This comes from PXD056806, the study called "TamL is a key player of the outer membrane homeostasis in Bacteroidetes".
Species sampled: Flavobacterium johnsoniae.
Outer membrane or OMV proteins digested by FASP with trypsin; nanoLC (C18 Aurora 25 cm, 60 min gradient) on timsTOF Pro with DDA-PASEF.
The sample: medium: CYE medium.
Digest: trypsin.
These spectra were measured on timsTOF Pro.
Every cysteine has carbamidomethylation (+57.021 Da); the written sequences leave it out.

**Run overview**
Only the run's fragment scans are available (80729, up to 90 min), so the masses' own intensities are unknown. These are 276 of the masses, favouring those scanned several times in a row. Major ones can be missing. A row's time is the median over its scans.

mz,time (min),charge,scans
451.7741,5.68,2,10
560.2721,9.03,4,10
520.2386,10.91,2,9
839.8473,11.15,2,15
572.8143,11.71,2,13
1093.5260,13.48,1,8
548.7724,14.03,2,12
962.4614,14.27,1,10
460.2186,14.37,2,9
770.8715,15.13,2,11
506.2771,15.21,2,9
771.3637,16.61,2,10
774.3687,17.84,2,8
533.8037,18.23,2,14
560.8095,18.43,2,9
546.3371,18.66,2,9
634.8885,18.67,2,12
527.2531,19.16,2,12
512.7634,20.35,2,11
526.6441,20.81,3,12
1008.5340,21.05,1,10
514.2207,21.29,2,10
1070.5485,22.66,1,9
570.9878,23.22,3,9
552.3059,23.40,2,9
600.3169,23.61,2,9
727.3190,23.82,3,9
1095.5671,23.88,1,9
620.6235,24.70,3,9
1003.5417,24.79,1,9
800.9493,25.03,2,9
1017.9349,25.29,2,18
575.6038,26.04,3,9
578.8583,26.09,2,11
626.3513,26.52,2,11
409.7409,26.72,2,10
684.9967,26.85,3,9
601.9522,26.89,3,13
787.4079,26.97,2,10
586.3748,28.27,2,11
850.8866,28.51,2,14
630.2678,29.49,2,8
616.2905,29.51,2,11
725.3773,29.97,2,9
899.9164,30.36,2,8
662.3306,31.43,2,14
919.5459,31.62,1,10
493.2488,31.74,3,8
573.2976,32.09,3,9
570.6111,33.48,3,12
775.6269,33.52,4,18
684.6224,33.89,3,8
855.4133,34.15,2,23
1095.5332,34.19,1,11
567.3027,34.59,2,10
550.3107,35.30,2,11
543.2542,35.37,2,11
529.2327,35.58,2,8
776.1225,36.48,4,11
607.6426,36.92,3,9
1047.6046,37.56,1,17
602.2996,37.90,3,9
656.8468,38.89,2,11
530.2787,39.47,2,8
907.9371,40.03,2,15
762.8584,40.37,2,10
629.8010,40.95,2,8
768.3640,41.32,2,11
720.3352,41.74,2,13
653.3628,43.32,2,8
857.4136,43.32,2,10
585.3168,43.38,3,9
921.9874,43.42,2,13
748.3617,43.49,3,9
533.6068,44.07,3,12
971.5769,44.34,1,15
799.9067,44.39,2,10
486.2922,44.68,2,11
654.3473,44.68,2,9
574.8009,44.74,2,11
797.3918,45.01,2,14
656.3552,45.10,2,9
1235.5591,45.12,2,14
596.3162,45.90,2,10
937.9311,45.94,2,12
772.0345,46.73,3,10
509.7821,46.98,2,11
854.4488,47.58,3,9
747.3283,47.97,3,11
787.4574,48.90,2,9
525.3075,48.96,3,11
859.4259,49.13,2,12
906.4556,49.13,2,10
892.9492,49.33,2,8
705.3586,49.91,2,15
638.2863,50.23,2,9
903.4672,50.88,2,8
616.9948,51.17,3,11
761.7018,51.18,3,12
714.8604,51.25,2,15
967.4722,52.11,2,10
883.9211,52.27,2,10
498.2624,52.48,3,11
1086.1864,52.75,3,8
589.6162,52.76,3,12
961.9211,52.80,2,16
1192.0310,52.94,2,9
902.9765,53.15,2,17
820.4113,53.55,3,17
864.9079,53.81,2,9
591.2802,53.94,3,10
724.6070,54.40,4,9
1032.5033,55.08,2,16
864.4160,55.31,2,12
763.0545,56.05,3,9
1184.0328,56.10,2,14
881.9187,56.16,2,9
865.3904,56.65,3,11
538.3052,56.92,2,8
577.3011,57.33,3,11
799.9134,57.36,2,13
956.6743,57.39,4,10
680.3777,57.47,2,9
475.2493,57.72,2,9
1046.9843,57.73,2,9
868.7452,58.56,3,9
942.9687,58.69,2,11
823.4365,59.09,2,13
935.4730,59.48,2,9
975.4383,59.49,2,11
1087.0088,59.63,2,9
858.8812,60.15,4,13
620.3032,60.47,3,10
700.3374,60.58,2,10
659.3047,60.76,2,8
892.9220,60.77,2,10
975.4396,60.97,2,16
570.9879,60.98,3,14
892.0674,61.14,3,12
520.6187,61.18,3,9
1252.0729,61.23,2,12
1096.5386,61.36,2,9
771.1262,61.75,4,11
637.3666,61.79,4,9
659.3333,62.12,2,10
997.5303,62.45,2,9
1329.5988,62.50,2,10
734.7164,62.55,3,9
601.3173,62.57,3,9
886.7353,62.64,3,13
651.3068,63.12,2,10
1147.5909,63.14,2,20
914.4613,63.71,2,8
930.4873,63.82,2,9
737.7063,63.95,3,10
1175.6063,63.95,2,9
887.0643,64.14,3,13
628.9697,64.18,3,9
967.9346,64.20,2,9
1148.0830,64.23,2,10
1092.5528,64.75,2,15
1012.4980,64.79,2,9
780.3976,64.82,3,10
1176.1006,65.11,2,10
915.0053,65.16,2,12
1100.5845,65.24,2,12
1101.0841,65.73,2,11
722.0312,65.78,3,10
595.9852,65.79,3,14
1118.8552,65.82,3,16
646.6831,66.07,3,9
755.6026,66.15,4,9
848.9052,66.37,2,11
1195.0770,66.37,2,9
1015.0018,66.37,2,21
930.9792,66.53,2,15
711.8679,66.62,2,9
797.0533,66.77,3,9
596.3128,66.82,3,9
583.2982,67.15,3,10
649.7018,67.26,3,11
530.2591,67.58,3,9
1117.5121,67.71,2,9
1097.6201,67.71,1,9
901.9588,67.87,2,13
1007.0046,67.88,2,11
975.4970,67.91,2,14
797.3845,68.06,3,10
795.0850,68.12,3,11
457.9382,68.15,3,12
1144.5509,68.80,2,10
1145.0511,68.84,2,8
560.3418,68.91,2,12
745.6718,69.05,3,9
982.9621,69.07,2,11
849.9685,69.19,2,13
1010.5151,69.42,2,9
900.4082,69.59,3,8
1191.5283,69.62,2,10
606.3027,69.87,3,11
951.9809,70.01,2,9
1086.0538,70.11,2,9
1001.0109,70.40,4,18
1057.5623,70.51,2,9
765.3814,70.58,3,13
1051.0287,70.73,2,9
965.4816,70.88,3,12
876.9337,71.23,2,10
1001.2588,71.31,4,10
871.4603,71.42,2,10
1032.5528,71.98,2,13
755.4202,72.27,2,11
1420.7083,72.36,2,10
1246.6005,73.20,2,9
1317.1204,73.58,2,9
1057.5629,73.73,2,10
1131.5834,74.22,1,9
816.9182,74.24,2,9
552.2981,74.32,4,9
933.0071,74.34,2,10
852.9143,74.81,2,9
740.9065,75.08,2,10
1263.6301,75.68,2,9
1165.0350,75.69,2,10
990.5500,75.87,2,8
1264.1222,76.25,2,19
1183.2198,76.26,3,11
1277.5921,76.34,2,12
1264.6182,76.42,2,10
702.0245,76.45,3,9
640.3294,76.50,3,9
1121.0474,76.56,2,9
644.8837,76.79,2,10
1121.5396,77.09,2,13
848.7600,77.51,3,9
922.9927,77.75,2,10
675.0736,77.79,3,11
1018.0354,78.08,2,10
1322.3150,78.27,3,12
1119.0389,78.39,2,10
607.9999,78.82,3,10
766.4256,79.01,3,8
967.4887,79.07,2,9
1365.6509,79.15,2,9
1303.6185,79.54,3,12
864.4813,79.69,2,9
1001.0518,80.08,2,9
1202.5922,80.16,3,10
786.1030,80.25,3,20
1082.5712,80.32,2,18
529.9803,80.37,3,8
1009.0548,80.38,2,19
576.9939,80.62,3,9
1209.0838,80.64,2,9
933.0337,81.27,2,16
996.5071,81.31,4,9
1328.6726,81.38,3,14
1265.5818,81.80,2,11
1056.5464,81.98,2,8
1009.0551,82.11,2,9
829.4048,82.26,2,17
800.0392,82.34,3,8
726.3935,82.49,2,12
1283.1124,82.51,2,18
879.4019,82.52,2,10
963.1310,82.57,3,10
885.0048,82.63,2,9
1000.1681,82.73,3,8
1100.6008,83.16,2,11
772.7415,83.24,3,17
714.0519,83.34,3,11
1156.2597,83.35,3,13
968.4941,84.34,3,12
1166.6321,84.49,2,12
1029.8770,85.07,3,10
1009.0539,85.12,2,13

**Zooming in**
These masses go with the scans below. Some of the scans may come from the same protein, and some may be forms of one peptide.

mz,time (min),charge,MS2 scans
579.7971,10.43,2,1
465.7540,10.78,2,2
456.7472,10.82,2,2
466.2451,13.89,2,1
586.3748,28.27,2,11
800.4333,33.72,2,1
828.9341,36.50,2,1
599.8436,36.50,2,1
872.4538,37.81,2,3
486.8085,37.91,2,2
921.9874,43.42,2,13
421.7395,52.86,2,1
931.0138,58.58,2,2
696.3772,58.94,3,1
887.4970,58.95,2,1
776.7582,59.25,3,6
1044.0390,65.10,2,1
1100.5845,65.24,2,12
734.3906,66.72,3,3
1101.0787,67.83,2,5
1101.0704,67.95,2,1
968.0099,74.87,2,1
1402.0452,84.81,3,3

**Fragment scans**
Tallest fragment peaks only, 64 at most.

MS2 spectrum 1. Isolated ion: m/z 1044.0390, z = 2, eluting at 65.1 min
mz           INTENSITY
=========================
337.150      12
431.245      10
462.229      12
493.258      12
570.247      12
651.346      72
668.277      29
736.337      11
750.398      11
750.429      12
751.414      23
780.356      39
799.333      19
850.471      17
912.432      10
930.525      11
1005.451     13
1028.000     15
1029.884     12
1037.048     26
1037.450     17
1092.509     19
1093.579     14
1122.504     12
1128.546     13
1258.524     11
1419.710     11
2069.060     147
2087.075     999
Assignment: QPESQNLNEVVVVGYGVQK - tentative
Protein: TonB-linked outer membrane protein, SusC/RagA family (SAMN05444388_101374, A0A1M5GE35), if the peptide is right
Ions assigned: 337.150 (b3-H2O); 570.247 (b5); 651.346 (y6); 750.429 (y7); 780.356 (b7-NH3); 1122.504 (b10-NH3); 1419.710 (b13-NH3); 2087.075 (parent)

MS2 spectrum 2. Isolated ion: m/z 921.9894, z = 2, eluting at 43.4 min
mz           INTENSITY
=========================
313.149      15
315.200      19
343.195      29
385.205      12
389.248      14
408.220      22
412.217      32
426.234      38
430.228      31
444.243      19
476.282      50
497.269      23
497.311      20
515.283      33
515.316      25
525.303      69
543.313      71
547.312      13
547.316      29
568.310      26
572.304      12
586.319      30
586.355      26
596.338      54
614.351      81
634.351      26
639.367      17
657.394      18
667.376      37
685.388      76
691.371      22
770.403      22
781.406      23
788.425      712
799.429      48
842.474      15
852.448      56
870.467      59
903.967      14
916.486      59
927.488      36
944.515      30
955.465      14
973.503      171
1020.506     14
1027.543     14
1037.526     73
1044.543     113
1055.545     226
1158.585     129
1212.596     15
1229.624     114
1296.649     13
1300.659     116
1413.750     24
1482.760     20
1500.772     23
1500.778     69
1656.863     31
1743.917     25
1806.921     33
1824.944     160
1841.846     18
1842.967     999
Assignment: VSGVSIAANAGQPGSASTIR - confident
Protein: TonB-linked outer membrane protein, SusC/RagA family (SAMN05444388_101374, A0A1M5GE35)
Ions assigned: 313.149 (int(PGSA)); 315.200 (a4); 343.195 (b4); 389.248 (y3); 412.217 (b5-H2O); 430.228 (b5); 476.282 (y4); 515.316 (a6); 525.303 (b6-H2O); 543.313 (b6); 547.316 (y5); 586.355 (a7); 596.338 (b7-H2O); 614.351 (b7); 634.351 (y6); 657.394 (a8); 667.376 (b8-H2O); 685.388 (b8); 691.371 (y7); 788.425 (y8); 799.429 (b9); 842.474 (a10); 852.448 (b10-H2O); 870.467 (b10); 916.486 (y9); 927.488 (b11); 973.503 (y10); 1037.526 (b12-H2O); 1044.543 (y11); 1055.545 (b12); 1158.585 (y12); 1212.596 (y13-NH3); 1229.624 (y13); 1296.649 (b15); 1300.659 (y14); 1413.750 (y15); 1482.760 (y16-H2O); 1500.778 (y16); 1656.863 (y18); 1842.967 (parent)

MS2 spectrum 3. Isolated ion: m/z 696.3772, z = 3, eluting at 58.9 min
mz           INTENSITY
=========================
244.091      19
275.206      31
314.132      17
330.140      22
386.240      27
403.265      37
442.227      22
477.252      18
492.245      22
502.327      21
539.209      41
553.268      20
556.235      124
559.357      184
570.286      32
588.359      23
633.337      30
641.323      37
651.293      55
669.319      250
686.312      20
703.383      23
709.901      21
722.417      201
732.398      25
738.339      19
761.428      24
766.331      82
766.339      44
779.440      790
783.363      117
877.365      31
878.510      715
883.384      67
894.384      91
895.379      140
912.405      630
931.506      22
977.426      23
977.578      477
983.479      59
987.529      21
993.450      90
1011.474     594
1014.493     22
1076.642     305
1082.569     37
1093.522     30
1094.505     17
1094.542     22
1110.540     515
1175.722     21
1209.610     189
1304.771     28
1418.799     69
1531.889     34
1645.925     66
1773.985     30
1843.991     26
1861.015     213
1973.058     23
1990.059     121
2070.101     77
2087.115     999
Assignment: PESQNLNEVVVVGYGVQKK - confident
Protein: TonB-linked outer membrane protein, SusC/RagA family (SAMN05444388_101374, A0A1M5GE35)
Ions assigned: 244.091 (int(NE)); 275.206 (y2); 314.132 (b3); 330.140 (int(SQN)); 386.240 (y3-NH3); 403.265 (y3); 442.227 (int(NEVV)); 539.209 (b5-NH3); 556.235 (b5); 559.357 (y5); 588.359 (y11++); 641.323 (a6); 669.319 (b6); 709.901 (y13++); 722.417 (y6); 766.339 (b7-NH3); 779.440 (y7); 783.363 (b7); 878.510 (y8); 895.379 (b8-NH3); 912.405 (b8); 977.578 (y9); 983.479 (a9); 1011.474 (b9); 1076.642 (y10); 1093.522 (b10-NH3); 1110.540 (b10); 1175.722 (y11); 1209.610 (b11); 1418.799 (y13); 1531.889 (y14); 1645.925 (y15); 1773.985 (y16); 1843.991 (y17-NH3); 1861.015 (y17); 1990.059 (y18); 2087.115 (parent)

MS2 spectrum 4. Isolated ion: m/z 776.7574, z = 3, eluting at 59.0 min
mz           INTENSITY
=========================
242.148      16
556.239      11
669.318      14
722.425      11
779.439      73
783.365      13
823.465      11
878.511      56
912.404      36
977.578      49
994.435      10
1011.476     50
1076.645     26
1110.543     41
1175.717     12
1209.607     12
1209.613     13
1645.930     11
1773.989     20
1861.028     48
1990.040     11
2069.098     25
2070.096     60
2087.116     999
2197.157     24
Relative to scan 3, this peptide measures about 241.14 Da heavier. The peaks in common include scan 3's y8, y9, y10, y11, y15, y16, y17 and y18.
Assignment: LQPESQNLNEVVVVGYGVQKK - confident
Protein: TonB-linked outer membrane protein, SusC/RagA family (SAMN05444388_101374, A0A1M5GE35)
Ions assigned: 242.148 (b2); 556.239 (int(PESQN)); 669.318 (int(PESQNL)); 722.425 (y6); 779.439 (y7); 823.465 (y15++); 878.511 (y8); 977.578 (y9); 1076.645 (y10); 1175.717 (y11); 1645.930 (y15); 1773.989 (y16); 1861.028 (y17); 1990.040 (y18); 2069.098 (y19-H2O); 2070.096 (y19-NH3); 2087.116 (y19); 2197.157 (y20-H2O)

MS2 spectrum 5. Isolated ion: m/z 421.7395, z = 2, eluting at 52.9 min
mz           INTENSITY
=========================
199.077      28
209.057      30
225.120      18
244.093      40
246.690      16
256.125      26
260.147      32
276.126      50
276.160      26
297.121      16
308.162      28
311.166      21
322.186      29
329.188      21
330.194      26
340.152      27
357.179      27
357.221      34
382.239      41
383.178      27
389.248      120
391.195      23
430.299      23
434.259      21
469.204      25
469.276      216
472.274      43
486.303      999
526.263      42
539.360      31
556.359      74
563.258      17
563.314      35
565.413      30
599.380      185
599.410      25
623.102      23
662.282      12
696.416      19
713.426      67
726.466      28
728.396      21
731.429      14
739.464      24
Assignment: ENLPITR - fairly confident
Protein: TonB-linked outer membrane protein, SusC/RagA family (SAMN05444388_101374, A0A1M5GE35)
Ions assigned: 244.093 (b2); 329.188 (a3); 340.152 (b3-NH3); 357.179 (b3); 357.221 (y6++); 389.248 (y3); 469.276 (y4-NH3); 486.303 (y4); 599.380 (y5); 696.416 (y6-NH3); 713.426 (y6)

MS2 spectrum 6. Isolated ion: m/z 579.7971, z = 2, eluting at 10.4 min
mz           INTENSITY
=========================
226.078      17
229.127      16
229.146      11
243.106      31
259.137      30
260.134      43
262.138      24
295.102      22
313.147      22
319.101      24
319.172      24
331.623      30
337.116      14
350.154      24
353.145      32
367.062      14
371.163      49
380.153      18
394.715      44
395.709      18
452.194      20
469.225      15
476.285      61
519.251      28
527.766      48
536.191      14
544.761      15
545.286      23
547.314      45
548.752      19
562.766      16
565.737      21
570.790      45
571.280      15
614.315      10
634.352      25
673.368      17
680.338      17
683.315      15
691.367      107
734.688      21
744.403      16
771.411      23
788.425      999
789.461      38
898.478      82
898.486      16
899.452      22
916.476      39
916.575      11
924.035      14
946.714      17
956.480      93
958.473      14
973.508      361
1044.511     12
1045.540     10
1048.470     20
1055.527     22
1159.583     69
Against scan 2, this peptide measures about 684.38 Da lighter. The peaks in common include scan 2's y4, y5, y6, y7, y8, y9 and y10. Moved by the same mass: scan 2's b11 to 243.106 (b3 here), b12 to 371.163 (b4 here).
Assignment: NAGQPGSASTIR - confident
Protein: TonB-linked outer membrane protein, SusC/RagA family (SAMN05444388_101374, A0A1M5GE35)
Ions assigned: 226.078 (b3-NH3); 243.106 (b3); 313.147 (int(PGSA)); 371.163 (b4); 394.715 (y8++); 476.285 (y4); 547.314 (y5); 570.790 (parent-H2O++); 571.280 (parent-NH3++); 634.352 (y6); 673.368 (y7-H2O); 683.315 (b8); 691.367 (y7); 771.411 (y8-NH3); 788.425 (y8); 898.478 (y9-H2O); 899.452 (y9-NH3); 916.476 (y9); 956.480 (y10-NH3); 973.508 (y10)

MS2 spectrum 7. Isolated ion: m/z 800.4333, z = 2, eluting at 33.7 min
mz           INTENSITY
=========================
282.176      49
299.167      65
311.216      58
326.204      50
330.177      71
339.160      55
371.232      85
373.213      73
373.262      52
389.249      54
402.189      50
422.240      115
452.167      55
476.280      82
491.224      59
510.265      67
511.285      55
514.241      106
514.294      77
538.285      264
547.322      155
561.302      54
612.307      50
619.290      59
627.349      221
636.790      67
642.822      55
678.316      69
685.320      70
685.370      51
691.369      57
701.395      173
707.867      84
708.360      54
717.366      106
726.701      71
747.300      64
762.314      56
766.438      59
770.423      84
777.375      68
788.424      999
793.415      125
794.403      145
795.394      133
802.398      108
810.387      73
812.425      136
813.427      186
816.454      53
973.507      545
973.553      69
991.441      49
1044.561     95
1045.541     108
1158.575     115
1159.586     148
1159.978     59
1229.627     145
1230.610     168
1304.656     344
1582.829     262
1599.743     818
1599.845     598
Against scan 2, the neutral mass is about 243.11 Da lighter. Shared peaks include that scan's y4, y5, y7, y8, y10, y11, y12 and y13. Shifted by that mass: that scan's b7 to 371.232 (b4 here), b10 to 627.349 (b7 here), b12 to 812.425 (b9 here).
Assignment: VSIAANAGQPGSASTIR - fairly confident
Protein: TonB-linked outer membrane protein, SusC/RagA family (SAMN05444388_101374, A0A1M5GE35)
Ions assigned: 282.176 (b3-H2O); 371.232 (b4); 389.249 (y3); 476.280 (y4); 547.322 (y5); 627.349 (b7); 691.369 (y7); 770.423 (y8-H2O); 788.424 (y8); 794.403 (b9-H2O); 795.394 (b9-NH3); 812.425 (b9); 973.507 (y10); 1044.561 (y11); 1158.575 (y12); 1159.586 (y12 isotope); 1229.627 (y13); 1599.845 (parent)

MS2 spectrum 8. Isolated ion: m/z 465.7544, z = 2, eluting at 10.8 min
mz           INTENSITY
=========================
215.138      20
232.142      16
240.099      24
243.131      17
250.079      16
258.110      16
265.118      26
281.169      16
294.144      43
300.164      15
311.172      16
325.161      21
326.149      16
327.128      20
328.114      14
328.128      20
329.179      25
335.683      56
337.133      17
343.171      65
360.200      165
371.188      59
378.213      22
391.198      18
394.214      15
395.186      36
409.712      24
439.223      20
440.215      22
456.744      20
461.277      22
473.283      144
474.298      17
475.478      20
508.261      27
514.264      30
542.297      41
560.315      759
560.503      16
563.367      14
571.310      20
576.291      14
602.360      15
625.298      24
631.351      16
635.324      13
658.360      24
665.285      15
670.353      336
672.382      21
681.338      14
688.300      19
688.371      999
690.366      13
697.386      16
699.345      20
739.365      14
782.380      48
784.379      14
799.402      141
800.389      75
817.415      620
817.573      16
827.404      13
Assignment: IEQSLQGR - confident
Protein: TonB-linked outer membrane protein, SusC/RagA family (SAMN05444388_101374, A0A1M5GE35)
Ions assigned: 215.138 (a2); 232.142 (y2); 240.099 (int(EQ-H2O)); 243.131 (b2); 258.110 (int(EQ)); 311.172 (int(QSL-H2O)); 329.179 (int(QSL)); 335.683 (y6-H2O++); 343.171 (y3-NH3); 360.200 (y3); 371.188 (b3); 440.215 (b4-H2O); 456.744 (parent-H2O++); 473.283 (y4); 542.297 (y5-H2O); 560.315 (y5); 571.310 (b5); 670.353 (y6-H2O); 688.371 (y6); 739.365 (b7-NH3); 799.402 (y7-H2O); 800.389 (y7-NH3); 817.415 (y7)

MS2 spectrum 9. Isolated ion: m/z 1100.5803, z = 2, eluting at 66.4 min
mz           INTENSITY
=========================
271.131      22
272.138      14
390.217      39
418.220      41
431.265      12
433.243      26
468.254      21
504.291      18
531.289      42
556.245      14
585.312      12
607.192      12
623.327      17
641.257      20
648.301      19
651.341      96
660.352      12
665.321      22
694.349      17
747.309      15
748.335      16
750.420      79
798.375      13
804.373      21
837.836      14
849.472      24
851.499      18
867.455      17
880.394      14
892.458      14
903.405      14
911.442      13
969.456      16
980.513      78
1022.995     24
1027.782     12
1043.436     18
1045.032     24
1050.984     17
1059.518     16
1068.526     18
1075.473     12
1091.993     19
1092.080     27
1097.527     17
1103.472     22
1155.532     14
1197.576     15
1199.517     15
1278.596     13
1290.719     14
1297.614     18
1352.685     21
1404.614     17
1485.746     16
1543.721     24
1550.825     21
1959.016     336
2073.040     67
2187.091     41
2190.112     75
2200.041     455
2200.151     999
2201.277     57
Against scan 4, the neutral mass is about 128.10 Da lighter. Moved by the same mass: that scan's y7 to 651.341 (y6 here), y8 to 750.420 (y7 here), y9 to 849.472 (y8 here), y19 to 1959.016 (y18 here).
Assignment: LQPESQNLNEVVVVGYGVQK - fairly confident
Protein: TonB-linked outer membrane protein, SusC/RagA family (SAMN05444388_101374, A0A1M5GE35)
Ions assigned: 431.265 (y4); 468.254 (b4); 651.341 (y6); 665.321 (b6-H2O); 750.420 (y7); 849.472 (y8); 892.458 (b8-H2O); 1092.080 (parent-NH3++); 1290.719 (y12); 1959.016 (y18)

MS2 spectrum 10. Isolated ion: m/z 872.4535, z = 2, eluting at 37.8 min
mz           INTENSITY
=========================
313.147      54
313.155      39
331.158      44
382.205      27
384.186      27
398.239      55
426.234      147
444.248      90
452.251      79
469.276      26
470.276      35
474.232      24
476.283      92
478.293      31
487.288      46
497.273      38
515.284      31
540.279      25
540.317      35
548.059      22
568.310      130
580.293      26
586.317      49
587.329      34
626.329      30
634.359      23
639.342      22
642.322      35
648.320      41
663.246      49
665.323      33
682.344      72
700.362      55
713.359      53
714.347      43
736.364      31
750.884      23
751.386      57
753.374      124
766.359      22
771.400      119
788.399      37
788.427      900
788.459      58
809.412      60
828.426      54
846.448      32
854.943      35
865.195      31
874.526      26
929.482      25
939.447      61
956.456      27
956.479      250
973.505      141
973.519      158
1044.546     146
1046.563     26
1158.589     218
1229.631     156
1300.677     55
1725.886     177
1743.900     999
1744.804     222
Relative to scan 2, the neutral mass is about 99.07 Da lighter. Recurring here: scan 2's y4, y6, y8, y10, y11, y12, y13 and y14. Shifted by that mass: that scan's b5 to 331.158 (b4 here), b6 to 444.248 (b5 here), b7 to 515.284 (b6 here), b8 to 586.317 (b7 here), b9 to 700.362 (b8 here).
Assignment: SGVSIAANAGQPGSASTIR - confident
Protein: TonB-linked outer membrane protein, SusC/RagA family (SAMN05444388_101374, A0A1M5GE35)
Ions assigned: 313.147 (b4-H2O); 331.158 (b4); 426.234 (b5-H2O); 444.248 (b5); 476.283 (y4); 487.288 (a6); 497.273 (b6-H2O); 515.284 (b6); 568.310 (b7-H2O); 586.317 (b7); 634.359 (y6); 642.322 (y14-NH3++); 682.344 (b8-H2O); 700.362 (b8); 750.884 (y16++); 771.400 (b9); 788.427 (y8); 828.426 (b10); 939.447 (b11-NH3); 956.479 (b11); 973.505 (y10); 1044.546 (y11); 1158.589 (y12); 1229.631 (y13); 1300.677 (y14); 1743.900 (parent)

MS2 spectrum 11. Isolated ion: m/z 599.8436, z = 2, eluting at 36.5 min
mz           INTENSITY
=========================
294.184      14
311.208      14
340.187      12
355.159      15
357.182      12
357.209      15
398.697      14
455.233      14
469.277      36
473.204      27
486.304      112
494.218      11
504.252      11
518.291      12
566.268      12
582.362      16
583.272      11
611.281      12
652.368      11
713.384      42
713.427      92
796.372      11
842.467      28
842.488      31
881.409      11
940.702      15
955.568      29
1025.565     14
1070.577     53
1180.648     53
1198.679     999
Relative to scan 5, this peptide measures about 356.21 Da heavier. Shared peaks include scan 5's y4 and y6. Shifted by that mass: scan 5's b3 to 713.384 (b6 here), y5 to 955.568 (y8 here).
Assignment: KDLENLPITR - confident
Protein: TonB-linked outer membrane protein, SusC/RagA family (SAMN05444388_101374, A0A1M5GE35)
Ions assigned: 340.187 (b3-NH3); 357.209 (b3); 469.277 (y4-NH3); 486.304 (y4); 582.362 (y5-NH3); 583.272 (b5-NH3); 713.384 (b6); 713.427 (y6); 842.467 (y7); 955.568 (y8); 1070.577 (y9); 1198.679 (parent)

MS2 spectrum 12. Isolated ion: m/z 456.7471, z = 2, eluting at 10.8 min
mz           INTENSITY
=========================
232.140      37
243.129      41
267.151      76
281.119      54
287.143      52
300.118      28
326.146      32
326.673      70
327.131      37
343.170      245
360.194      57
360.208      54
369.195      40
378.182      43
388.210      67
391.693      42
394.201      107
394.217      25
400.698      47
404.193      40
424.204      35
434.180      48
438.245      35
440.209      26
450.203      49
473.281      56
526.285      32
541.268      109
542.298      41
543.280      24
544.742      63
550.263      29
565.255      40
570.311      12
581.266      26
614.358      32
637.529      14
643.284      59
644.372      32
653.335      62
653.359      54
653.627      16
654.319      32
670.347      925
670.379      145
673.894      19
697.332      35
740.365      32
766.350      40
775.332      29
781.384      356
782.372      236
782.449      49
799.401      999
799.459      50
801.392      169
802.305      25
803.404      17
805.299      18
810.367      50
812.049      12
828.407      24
Relative to scan 8, this peptide measures about 18.01 Da lighter. The peaks in common include scan 8's b2, y2, y3 and y4. Moved by the same mass: that scan's y5 to 542.298, y6 to 670.347, y7 to 799.401.
Assignment: IEQS(-h2o)LQGR - fairly confident
Protein: TonB-linked outer membrane protein, SusC/RagA family (SAMN05444388_101374, A0A1M5GE35)
Ions assigned: 232.140 (y2); 243.129 (b2); 326.673 (y6-H2O++); 343.170 (y3-NH3); 360.194 (y3); 391.693 (y7-NH3++); 440.209 (b4); 473.281 (y4); 542.298 (y5); 653.335 (y6-NH3); 670.347 (y6); 781.384 (y7-H2O); 782.372 (y7-NH3); 799.401 (y7)

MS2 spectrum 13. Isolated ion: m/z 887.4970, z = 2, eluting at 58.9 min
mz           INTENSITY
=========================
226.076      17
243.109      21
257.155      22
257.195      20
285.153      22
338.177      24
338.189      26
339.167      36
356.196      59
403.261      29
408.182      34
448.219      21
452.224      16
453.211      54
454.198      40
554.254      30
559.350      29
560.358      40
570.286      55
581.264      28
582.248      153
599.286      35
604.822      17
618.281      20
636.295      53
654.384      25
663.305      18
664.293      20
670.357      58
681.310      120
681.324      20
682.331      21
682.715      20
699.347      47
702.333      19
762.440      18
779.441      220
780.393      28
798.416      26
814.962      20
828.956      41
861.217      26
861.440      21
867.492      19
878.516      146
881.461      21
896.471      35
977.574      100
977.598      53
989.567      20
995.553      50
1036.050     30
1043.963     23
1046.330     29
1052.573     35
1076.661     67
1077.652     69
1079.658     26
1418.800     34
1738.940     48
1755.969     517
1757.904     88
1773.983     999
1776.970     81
Compared with scan 3, this peptide measures about 313.13 Da lighter. Shared peaks include that scan's y3, y5, y7, y8, y9, y10 and y13. Shifted by that mass: scan 3's b5 to 243.109 (b2 here), b6 to 356.196 (b3 here), b8 to 599.286 (b5 here), b11 to 896.471 (b8 here).
Assignment: QNLNEVVVVGYGVQKK - confident
Protein: TonB-linked outer membrane protein, SusC/RagA family (SAMN05444388_101374, A0A1M5GE35)
Ions assigned: 243.109 (b2); 257.195 (y2-H2O); 338.177 (b3-H2O); 339.167 (b3-NH3); 356.196 (b3); 403.261 (y3); 448.219 (int(YGVQ)); 452.224 (b4-H2O); 453.211 (b4-NH3); 559.350 (y5); 581.264 (b5-H2O); 582.248 (b5-NH3); 599.286 (b5); 681.324 (b6-NH3); 779.441 (y7); 780.393 (b7-NH3); 814.962 (y15-NH3++); 878.516 (y8); 896.471 (b8); 977.574 (y9); 995.553 (b9); 1052.573 (b10); 1076.661 (y10); 1418.800 (y13); 1773.983 (parent)

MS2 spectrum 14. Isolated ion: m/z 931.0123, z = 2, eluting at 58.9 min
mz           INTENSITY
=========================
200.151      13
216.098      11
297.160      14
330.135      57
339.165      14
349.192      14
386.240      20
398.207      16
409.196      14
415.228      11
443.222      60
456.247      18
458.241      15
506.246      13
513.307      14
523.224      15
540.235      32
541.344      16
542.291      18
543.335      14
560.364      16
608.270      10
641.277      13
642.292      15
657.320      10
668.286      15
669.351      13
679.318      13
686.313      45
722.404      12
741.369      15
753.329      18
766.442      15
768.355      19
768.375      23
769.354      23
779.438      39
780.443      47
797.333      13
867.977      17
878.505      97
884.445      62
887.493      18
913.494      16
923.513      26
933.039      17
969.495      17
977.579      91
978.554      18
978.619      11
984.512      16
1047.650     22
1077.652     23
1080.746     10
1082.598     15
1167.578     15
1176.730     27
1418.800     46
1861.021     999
Relative to scan 13, this peptide measures about 87.03 Da heavier. Shared peaks include scan 13's y7, y8, y9 and y13. Moved by the same mass: that scan's b2 to 330.135 (b3 here), b3 to 443.222 (b4 here), b5 to 686.313 (b6 here), b9 to 1082.598 (b10 here).
Assignment: SQNLNEVVVVGYGVQKK - confident
Protein: TonB-linked outer membrane protein, SusC/RagA family (SAMN05444388_101374, A0A1M5GE35)
Ions assigned: 216.098 (b2); 330.135 (b3); 386.240 (y3-NH3); 415.228 (a4); 443.222 (b4); 456.247 (int(LNEV)); 540.235 (b5-NH3); 686.313 (b6); 766.442 (y14++); 768.355 (b7-NH3); 779.438 (y7); 878.505 (y8); 884.445 (b8); 887.493 (y16++); 977.579 (y9); 1082.598 (b10); 1418.800 (y13); 1861.021 (parent)

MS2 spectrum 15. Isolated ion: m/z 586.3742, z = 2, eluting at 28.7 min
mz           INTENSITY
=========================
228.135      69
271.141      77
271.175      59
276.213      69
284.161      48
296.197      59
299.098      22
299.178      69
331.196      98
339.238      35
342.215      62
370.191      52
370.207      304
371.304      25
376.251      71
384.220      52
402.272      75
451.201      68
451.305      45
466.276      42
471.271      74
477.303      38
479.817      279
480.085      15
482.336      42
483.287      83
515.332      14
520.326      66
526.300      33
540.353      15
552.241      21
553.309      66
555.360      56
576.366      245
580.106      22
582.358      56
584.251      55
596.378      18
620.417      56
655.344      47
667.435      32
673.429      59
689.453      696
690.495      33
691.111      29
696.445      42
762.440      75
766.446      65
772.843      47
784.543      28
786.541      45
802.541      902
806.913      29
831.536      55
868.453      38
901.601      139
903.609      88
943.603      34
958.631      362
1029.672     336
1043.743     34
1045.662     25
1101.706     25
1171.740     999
Assignment: AAAGVIIVTTKK - confident
Protein: TonB-linked outer membrane protein, SusC/RagA family (SAMN05444388_101374, A0A1M5GE35)
Ions assigned: 228.135 (int(AGV)); 271.141 (b4); 331.196 (int(TTK)); 342.215 (a5); 370.207 (b5); 376.251 (y3); 451.305 (y8++); 477.303 (y4); 479.817 (y9++); 483.287 (b6); 515.332 (y10++); 576.366 (y5); 596.378 (b7); 689.453 (y6); 784.543 (y7-H2O); 802.541 (y7); 901.601 (y8); 958.631 (y9); 1029.672 (y10); 1171.740 (parent)

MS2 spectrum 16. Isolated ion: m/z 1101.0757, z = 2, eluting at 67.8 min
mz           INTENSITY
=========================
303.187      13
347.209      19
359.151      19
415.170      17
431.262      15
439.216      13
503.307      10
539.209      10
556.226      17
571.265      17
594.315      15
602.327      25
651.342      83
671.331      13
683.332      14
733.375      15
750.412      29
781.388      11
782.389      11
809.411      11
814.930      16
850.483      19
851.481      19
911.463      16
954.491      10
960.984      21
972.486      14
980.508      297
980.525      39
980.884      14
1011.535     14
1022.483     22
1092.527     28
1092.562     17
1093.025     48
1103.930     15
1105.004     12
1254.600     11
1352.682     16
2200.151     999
Assignment: LQPESQN(deam)LNEVVVVGYGVQK - tentative; LQPESQNLN(deam)EVVVVGYGVQK - tentative
Same sequence; the site is what is uncertain.
Protein: TonB-linked outer membrane protein, SusC/RagA family (SAMN05444388_101374, A0A1M5GE35)
Ions assigned, taking the likeliest candidate: 431.262 (y4); 594.315 (y5); 651.342 (y6); 683.332 (b6); 733.375 (y7-NH3); 750.412 (y7); 814.930 (y15-H2O++); 911.463 (b8); 980.508 (y18++); 1092.562 (parent-NH3++); 1352.682 (b12)

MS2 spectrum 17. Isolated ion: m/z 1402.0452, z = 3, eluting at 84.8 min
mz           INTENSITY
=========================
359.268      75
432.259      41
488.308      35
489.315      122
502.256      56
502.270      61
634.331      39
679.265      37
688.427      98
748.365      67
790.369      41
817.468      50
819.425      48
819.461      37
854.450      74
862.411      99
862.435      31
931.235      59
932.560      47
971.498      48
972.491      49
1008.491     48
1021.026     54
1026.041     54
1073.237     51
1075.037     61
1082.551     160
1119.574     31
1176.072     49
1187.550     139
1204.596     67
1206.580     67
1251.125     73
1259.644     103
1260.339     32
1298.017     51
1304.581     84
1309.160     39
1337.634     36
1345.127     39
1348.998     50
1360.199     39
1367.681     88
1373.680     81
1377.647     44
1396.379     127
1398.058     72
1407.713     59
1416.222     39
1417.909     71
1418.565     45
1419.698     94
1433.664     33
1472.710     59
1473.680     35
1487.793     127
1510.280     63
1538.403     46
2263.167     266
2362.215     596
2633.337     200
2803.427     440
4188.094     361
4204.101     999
Assignment: GFTTLNNNDPLWVVDGVVVDNGGIGYLNQSDIESIEVLK - fairly confident
Protein: TonB-linked outer membrane protein, SusC/RagA family (SAMN05444388_101374, A0A1M5GE35)
Ions assigned: 359.268 (y3); 488.308 (y4); 502.270 (b5-H2O); 634.331 (b6); 688.427 (y6); 748.365 (b7); 817.468 (y7); 854.450 (y15++); 862.411 (b8); 1082.551 (y20++); 1187.550 (b11); 1251.125 (y24-NH3++); 1259.644 (y24++); 1396.379 (parent-NH3+++); 1407.713 (y27-NH3++); 1416.222 (y27++); 1472.710 (b13); 1487.793 (y13); 2263.167 (y21); 2362.215 (y22); 2633.337 (y25); 4204.101 (parent)

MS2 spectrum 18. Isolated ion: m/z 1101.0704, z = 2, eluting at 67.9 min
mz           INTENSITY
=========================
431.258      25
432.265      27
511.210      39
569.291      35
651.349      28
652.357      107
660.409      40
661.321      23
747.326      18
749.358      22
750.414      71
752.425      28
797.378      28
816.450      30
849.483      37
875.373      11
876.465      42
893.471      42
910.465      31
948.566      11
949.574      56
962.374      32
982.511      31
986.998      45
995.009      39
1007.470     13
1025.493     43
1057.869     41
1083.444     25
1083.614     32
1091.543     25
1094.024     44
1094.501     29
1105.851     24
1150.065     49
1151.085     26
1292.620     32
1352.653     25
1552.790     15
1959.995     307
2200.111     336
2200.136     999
Against scan 9, this peptide measures about 0.98 Da heavier. Shared peaks include that scan's y4, y6, y7 and y8. Moved by the same mass: that scan's y18 to 1959.995.
Assignment: LQPESQNLN(deam)EVVVVGYGVQK - fairly confident
Protein: TonB-linked outer membrane protein, SusC/RagA family (SAMN05444388_101374, A0A1M5GE35)
Ions assigned: 431.258 (y4); 651.349 (y6); 750.414 (y7); 797.378 (b7); 849.483 (y8); 910.465 (b8); 948.566 (y9); 1007.470 (b9-H2O); 1025.493 (b9); 1352.653 (b12); 1959.995 (y18)

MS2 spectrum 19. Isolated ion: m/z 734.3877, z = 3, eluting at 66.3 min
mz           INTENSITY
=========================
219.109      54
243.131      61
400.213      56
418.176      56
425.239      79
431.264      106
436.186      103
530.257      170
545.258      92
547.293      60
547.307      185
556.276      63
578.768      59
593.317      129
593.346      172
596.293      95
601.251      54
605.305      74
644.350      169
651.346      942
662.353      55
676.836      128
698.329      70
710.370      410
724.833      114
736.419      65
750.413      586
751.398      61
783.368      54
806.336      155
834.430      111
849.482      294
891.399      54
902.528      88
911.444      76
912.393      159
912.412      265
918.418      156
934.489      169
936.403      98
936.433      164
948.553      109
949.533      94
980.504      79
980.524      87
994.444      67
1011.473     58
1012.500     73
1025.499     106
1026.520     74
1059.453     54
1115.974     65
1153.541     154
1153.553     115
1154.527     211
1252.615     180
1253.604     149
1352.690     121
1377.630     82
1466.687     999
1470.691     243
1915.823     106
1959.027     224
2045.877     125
Assignment: LQPESQN(deam)LNEVVVVGYGVQK - tentative; LQPESQ(deam)NLNEVVVVGYGVQK - doubtful; LQ(deam)PESQNLNEVVVVGYGVQK - doubtful
Same sequence; the site is what is uncertain.
Protein: TonB-linked outer membrane protein, SusC/RagA family (SAMN05444388_101374, A0A1M5GE35)
Ions assigned, taking the likeliest candidate: 425.239 (y8++); 431.264 (y4); 651.346 (y6); 750.413 (y7); 751.398 (y14-NH3++); 849.482 (y8); 911.444 (b8); 948.553 (y9); 980.504 (y18++); 1025.499 (b9); 1154.527 (b10); 1253.604 (b11); 1352.690 (b12)

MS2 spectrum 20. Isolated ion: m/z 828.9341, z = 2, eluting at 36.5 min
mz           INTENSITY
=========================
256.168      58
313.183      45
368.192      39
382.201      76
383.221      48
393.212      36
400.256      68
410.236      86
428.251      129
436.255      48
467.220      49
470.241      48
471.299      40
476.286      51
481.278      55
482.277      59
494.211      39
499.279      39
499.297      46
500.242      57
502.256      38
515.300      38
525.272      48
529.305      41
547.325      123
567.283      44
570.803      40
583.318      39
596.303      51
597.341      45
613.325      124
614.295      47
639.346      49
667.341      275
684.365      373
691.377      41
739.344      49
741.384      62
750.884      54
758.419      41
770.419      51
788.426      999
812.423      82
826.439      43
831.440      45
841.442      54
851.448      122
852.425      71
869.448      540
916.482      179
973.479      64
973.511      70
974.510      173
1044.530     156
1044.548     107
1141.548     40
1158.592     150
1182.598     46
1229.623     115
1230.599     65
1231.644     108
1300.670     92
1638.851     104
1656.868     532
Compared with scan 7, the neutral mass is about 57.00 Da heavier. Shared peaks include scan 7's y4, y5, y7, y8, y10, y11, y12 and y13. Shifted by that mass: that scan's b7 to 684.365 (b8 here).
Assignment: GVSIAANAGQPGSASTIR - confident
Protein: TonB-linked outer membrane protein, SusC/RagA family (SAMN05444388_101374, A0A1M5GE35)
Ions assigned: 256.168 (int(IAA)); 400.256 (a5); 410.236 (b5-H2O); 428.251 (b5); 476.286 (y4); 481.278 (b6-H2O); 499.279 (b6); 529.305 (y5-H2O); 547.325 (y5); 596.303 (b7-NH3); 613.325 (b7); 667.341 (b8-NH3); 684.365 (b8); 691.377 (y7); 741.384 (b9); 750.884 (y16++); 770.419 (y8-H2O); 788.426 (y8); 851.448 (b10-H2O); 852.425 (b10-NH3); 869.448 (b10); 916.482 (y9); 973.511 (y10); 1044.548 (y11); 1141.548 (y12-NH3); 1158.592 (y12); 1229.623 (y13); 1300.670 (y14); 1656.868 (parent)

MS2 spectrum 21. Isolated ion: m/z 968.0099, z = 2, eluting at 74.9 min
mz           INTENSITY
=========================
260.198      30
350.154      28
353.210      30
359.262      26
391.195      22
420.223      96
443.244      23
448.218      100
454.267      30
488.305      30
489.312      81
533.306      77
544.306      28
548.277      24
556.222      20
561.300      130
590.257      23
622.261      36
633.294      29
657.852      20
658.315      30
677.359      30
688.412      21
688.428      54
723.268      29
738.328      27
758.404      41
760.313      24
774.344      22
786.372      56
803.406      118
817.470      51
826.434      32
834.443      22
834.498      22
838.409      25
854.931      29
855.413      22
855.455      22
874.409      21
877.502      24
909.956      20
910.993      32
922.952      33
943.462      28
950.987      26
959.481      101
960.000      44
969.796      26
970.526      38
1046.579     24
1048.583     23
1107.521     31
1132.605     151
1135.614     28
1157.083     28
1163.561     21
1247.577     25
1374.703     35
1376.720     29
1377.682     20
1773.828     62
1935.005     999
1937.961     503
Against scan 17, the neutral mass is about 2269.11 Da lighter. Recurring here: that scan's y3, y4, y6 and y7.
Assignment: GGIGYLNQSDIESIEVLK - confident
Protein: TonB-linked outer membrane protein, SusC/RagA family (SAMN05444388_101374, A0A1M5GE35)
Ions assigned: 260.198 (y2); 359.262 (y3); 391.195 (int(YLN)); 420.223 (a5); 448.218 (b5); 488.305 (y4); 533.306 (a6); 561.300 (b6); 658.315 (b7-NH3); 688.428 (y6); 786.372 (b8-NH3); 803.406 (b8); 817.470 (y7); 910.993 (y16++); 959.481 (parent-NH3++); 1132.605 (y10); 1247.577 (b12); 1374.703 (y12); 1935.005 (parent)

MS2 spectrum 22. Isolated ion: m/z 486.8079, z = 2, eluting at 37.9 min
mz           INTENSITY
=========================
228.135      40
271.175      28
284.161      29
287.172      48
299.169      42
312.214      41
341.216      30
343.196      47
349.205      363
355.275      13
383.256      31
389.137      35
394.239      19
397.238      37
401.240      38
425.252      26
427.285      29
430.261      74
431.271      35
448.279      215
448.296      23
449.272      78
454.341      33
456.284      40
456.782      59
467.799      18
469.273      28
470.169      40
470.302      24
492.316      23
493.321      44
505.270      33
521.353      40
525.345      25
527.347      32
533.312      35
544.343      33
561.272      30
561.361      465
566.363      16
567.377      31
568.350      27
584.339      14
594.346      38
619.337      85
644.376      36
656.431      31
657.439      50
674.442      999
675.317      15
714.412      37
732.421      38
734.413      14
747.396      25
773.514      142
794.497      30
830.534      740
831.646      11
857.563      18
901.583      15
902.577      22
Assignment: AAGVIIVTTK - confident
Protein: TonB-linked outer membrane protein, SusC/RagA family (SAMN05444388_101374, A0A1M5GE35)
Ions assigned: 228.135 (int(AGV)); 271.175 (a4); 299.169 (b4); 341.216 (int(AGVI)); 349.205 (y3); 394.239 (b5-H2O); 430.261 (y4-H2O); 448.279 (y4); 525.345 (b6); 544.343 (y5-NH3); 561.361 (y5); 656.431 (y6-H2O); 674.442 (y6); 773.514 (y7); 830.534 (y8); 901.583 (y9)

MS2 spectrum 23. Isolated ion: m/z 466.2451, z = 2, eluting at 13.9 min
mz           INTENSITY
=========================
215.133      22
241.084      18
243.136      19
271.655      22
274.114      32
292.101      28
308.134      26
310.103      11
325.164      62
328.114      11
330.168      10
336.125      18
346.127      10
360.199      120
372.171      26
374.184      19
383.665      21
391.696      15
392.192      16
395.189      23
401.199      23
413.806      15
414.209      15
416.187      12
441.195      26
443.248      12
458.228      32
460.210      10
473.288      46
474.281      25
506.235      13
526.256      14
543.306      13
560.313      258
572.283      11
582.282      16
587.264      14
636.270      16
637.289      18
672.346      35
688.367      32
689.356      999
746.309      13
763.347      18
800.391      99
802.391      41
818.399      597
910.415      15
Relative to scan 8, this peptide measures about 0.98 Da heavier. Shared peaks include that scan's b2, y3, y4 and y5. Shifted by that mass: scan 8's b3 to 372.171, b5 to 572.283, y6 to 689.356, y7 to 818.399.
Assignment: IEQ(deam)SLQGR - confident
Protein: TonB-linked outer membrane protein, SusC/RagA family (SAMN05444388_101374, A0A1M5GE35)
Ions assigned: 243.136 (b2); 271.655 (y5-H2O++); 360.199 (y3); 372.171 (b3); 441.195 (b4-H2O); 473.288 (y4); 560.313 (y5); 572.283 (b5); 689.356 (y6); 800.391 (y7-H2O); 818.399 (y7)

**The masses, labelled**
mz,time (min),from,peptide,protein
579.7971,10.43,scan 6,NAGQPGSASTIR,"TonB-linked outer membrane protein, SusC/RagA family (A0A1M5GE35)"
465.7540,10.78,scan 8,IEQSLQGR,"TonB-linked outer membrane protein, SusC/RagA family (A0A1M5GE35)"
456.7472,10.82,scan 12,IEQS(-h2o)LQGR,"TonB-linked outer membrane protein, SusC/RagA family (A0A1M5GE35)"
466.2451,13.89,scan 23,IEQ(deam)SLQGR,"TonB-linked outer membrane protein, SusC/RagA family (A0A1M5GE35)"
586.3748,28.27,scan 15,AAAGVIIVTTKK,"TonB-linked outer membrane protein, SusC/RagA family (A0A1M5GE35)"
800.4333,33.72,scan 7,VSIAANAGQPGSASTIR,"TonB-linked outer membrane protein, SusC/RagA family (A0A1M5GE35)"
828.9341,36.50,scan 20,GVSIAANAGQPGSASTIR,"TonB-linked outer membrane protein, SusC/RagA family (A0A1M5GE35)"
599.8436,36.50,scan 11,KDLENLPITR,"TonB-linked outer membrane protein, SusC/RagA family (A0A1M5GE35)"
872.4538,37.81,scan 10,SGVSIAANAGQPGSASTIR,"TonB-linked outer membrane protein, SusC/RagA family (A0A1M5GE35)"
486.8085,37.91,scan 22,AAGVIIVTTK,"TonB-linked outer membrane protein, SusC/RagA family (A0A1M5GE35)"
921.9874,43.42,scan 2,VSGVSIAANAGQPGSASTIR,"TonB-linked outer membrane protein, SusC/RagA family (A0A1M5GE35)"
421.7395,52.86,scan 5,ENLPITR,"TonB-linked outer membrane protein, SusC/RagA family (A0A1M5GE35)"
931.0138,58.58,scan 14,SQNLNEVVVVGYGVQKK,"TonB-linked outer membrane protein, SusC/RagA family (A0A1M5GE35)"
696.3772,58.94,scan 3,PESQNLNEVVVVGYGVQKK,"TonB-linked outer membrane protein, SusC/RagA family (A0A1M5GE35)"
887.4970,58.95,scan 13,QNLNEVVVVGYGVQKK,"TonB-linked outer membrane protein, SusC/RagA family (A0A1M5GE35)"
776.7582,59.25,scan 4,LQPESQNLNEVVVVGYGVQKK,"TonB-linked outer membrane protein, SusC/RagA family (A0A1M5GE35)"
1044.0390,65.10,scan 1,QPESQNLNEVVVVGYGVQK (uncertain),"TonB-linked outer membrane protein, SusC/RagA family (A0A1M5GE35), if the peptide is right"
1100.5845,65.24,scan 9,LQPESQNLNEVVVVGYGVQK,"TonB-linked outer membrane protein, SusC/RagA family (A0A1M5GE35)"
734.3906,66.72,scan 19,LQPESQN(deam)LNEVVVVGYGVQK (site uncertain),"TonB-linked outer membrane protein, SusC/RagA family (A0A1M5GE35)"
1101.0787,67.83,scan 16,LQPESQN(deam)LNEVVVVGYGVQK (site uncertain),"TonB-linked outer membrane protein, SusC/RagA family (A0A1M5GE35)"
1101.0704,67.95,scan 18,LQPESQNLN(deam)EVVVVGYGVQK,"TonB-linked outer membrane protein, SusC/RagA family (A0A1M5GE35)"
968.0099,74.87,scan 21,GGIGYLNQSDIESIEVLK,"TonB-linked outer membrane protein, SusC/RagA family (A0A1M5GE35)"
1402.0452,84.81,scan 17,GFTTLNNNDPLWVVDGVVVDNGGIGYLNQSDIESIEVLK,"TonB-linked outer membrane protein, SusC/RagA family (A0A1M5GE35)"

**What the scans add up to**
- Scans 2, 3, 4, 5, 6, 7, 8, 9, 10, 11, 12, 13, 14, 15, 16, 17, 18, 19, 20, 21, 22 and 23: 17 peptides of TonB-linked outer membrane protein, SusC/RagA family (SAMN05444388_101374, A0A1M5GE35). These scans cover residues 95-115, 128-165, 168-206 and 218-229 of its 1049 residues. Scan 1 may belong here too.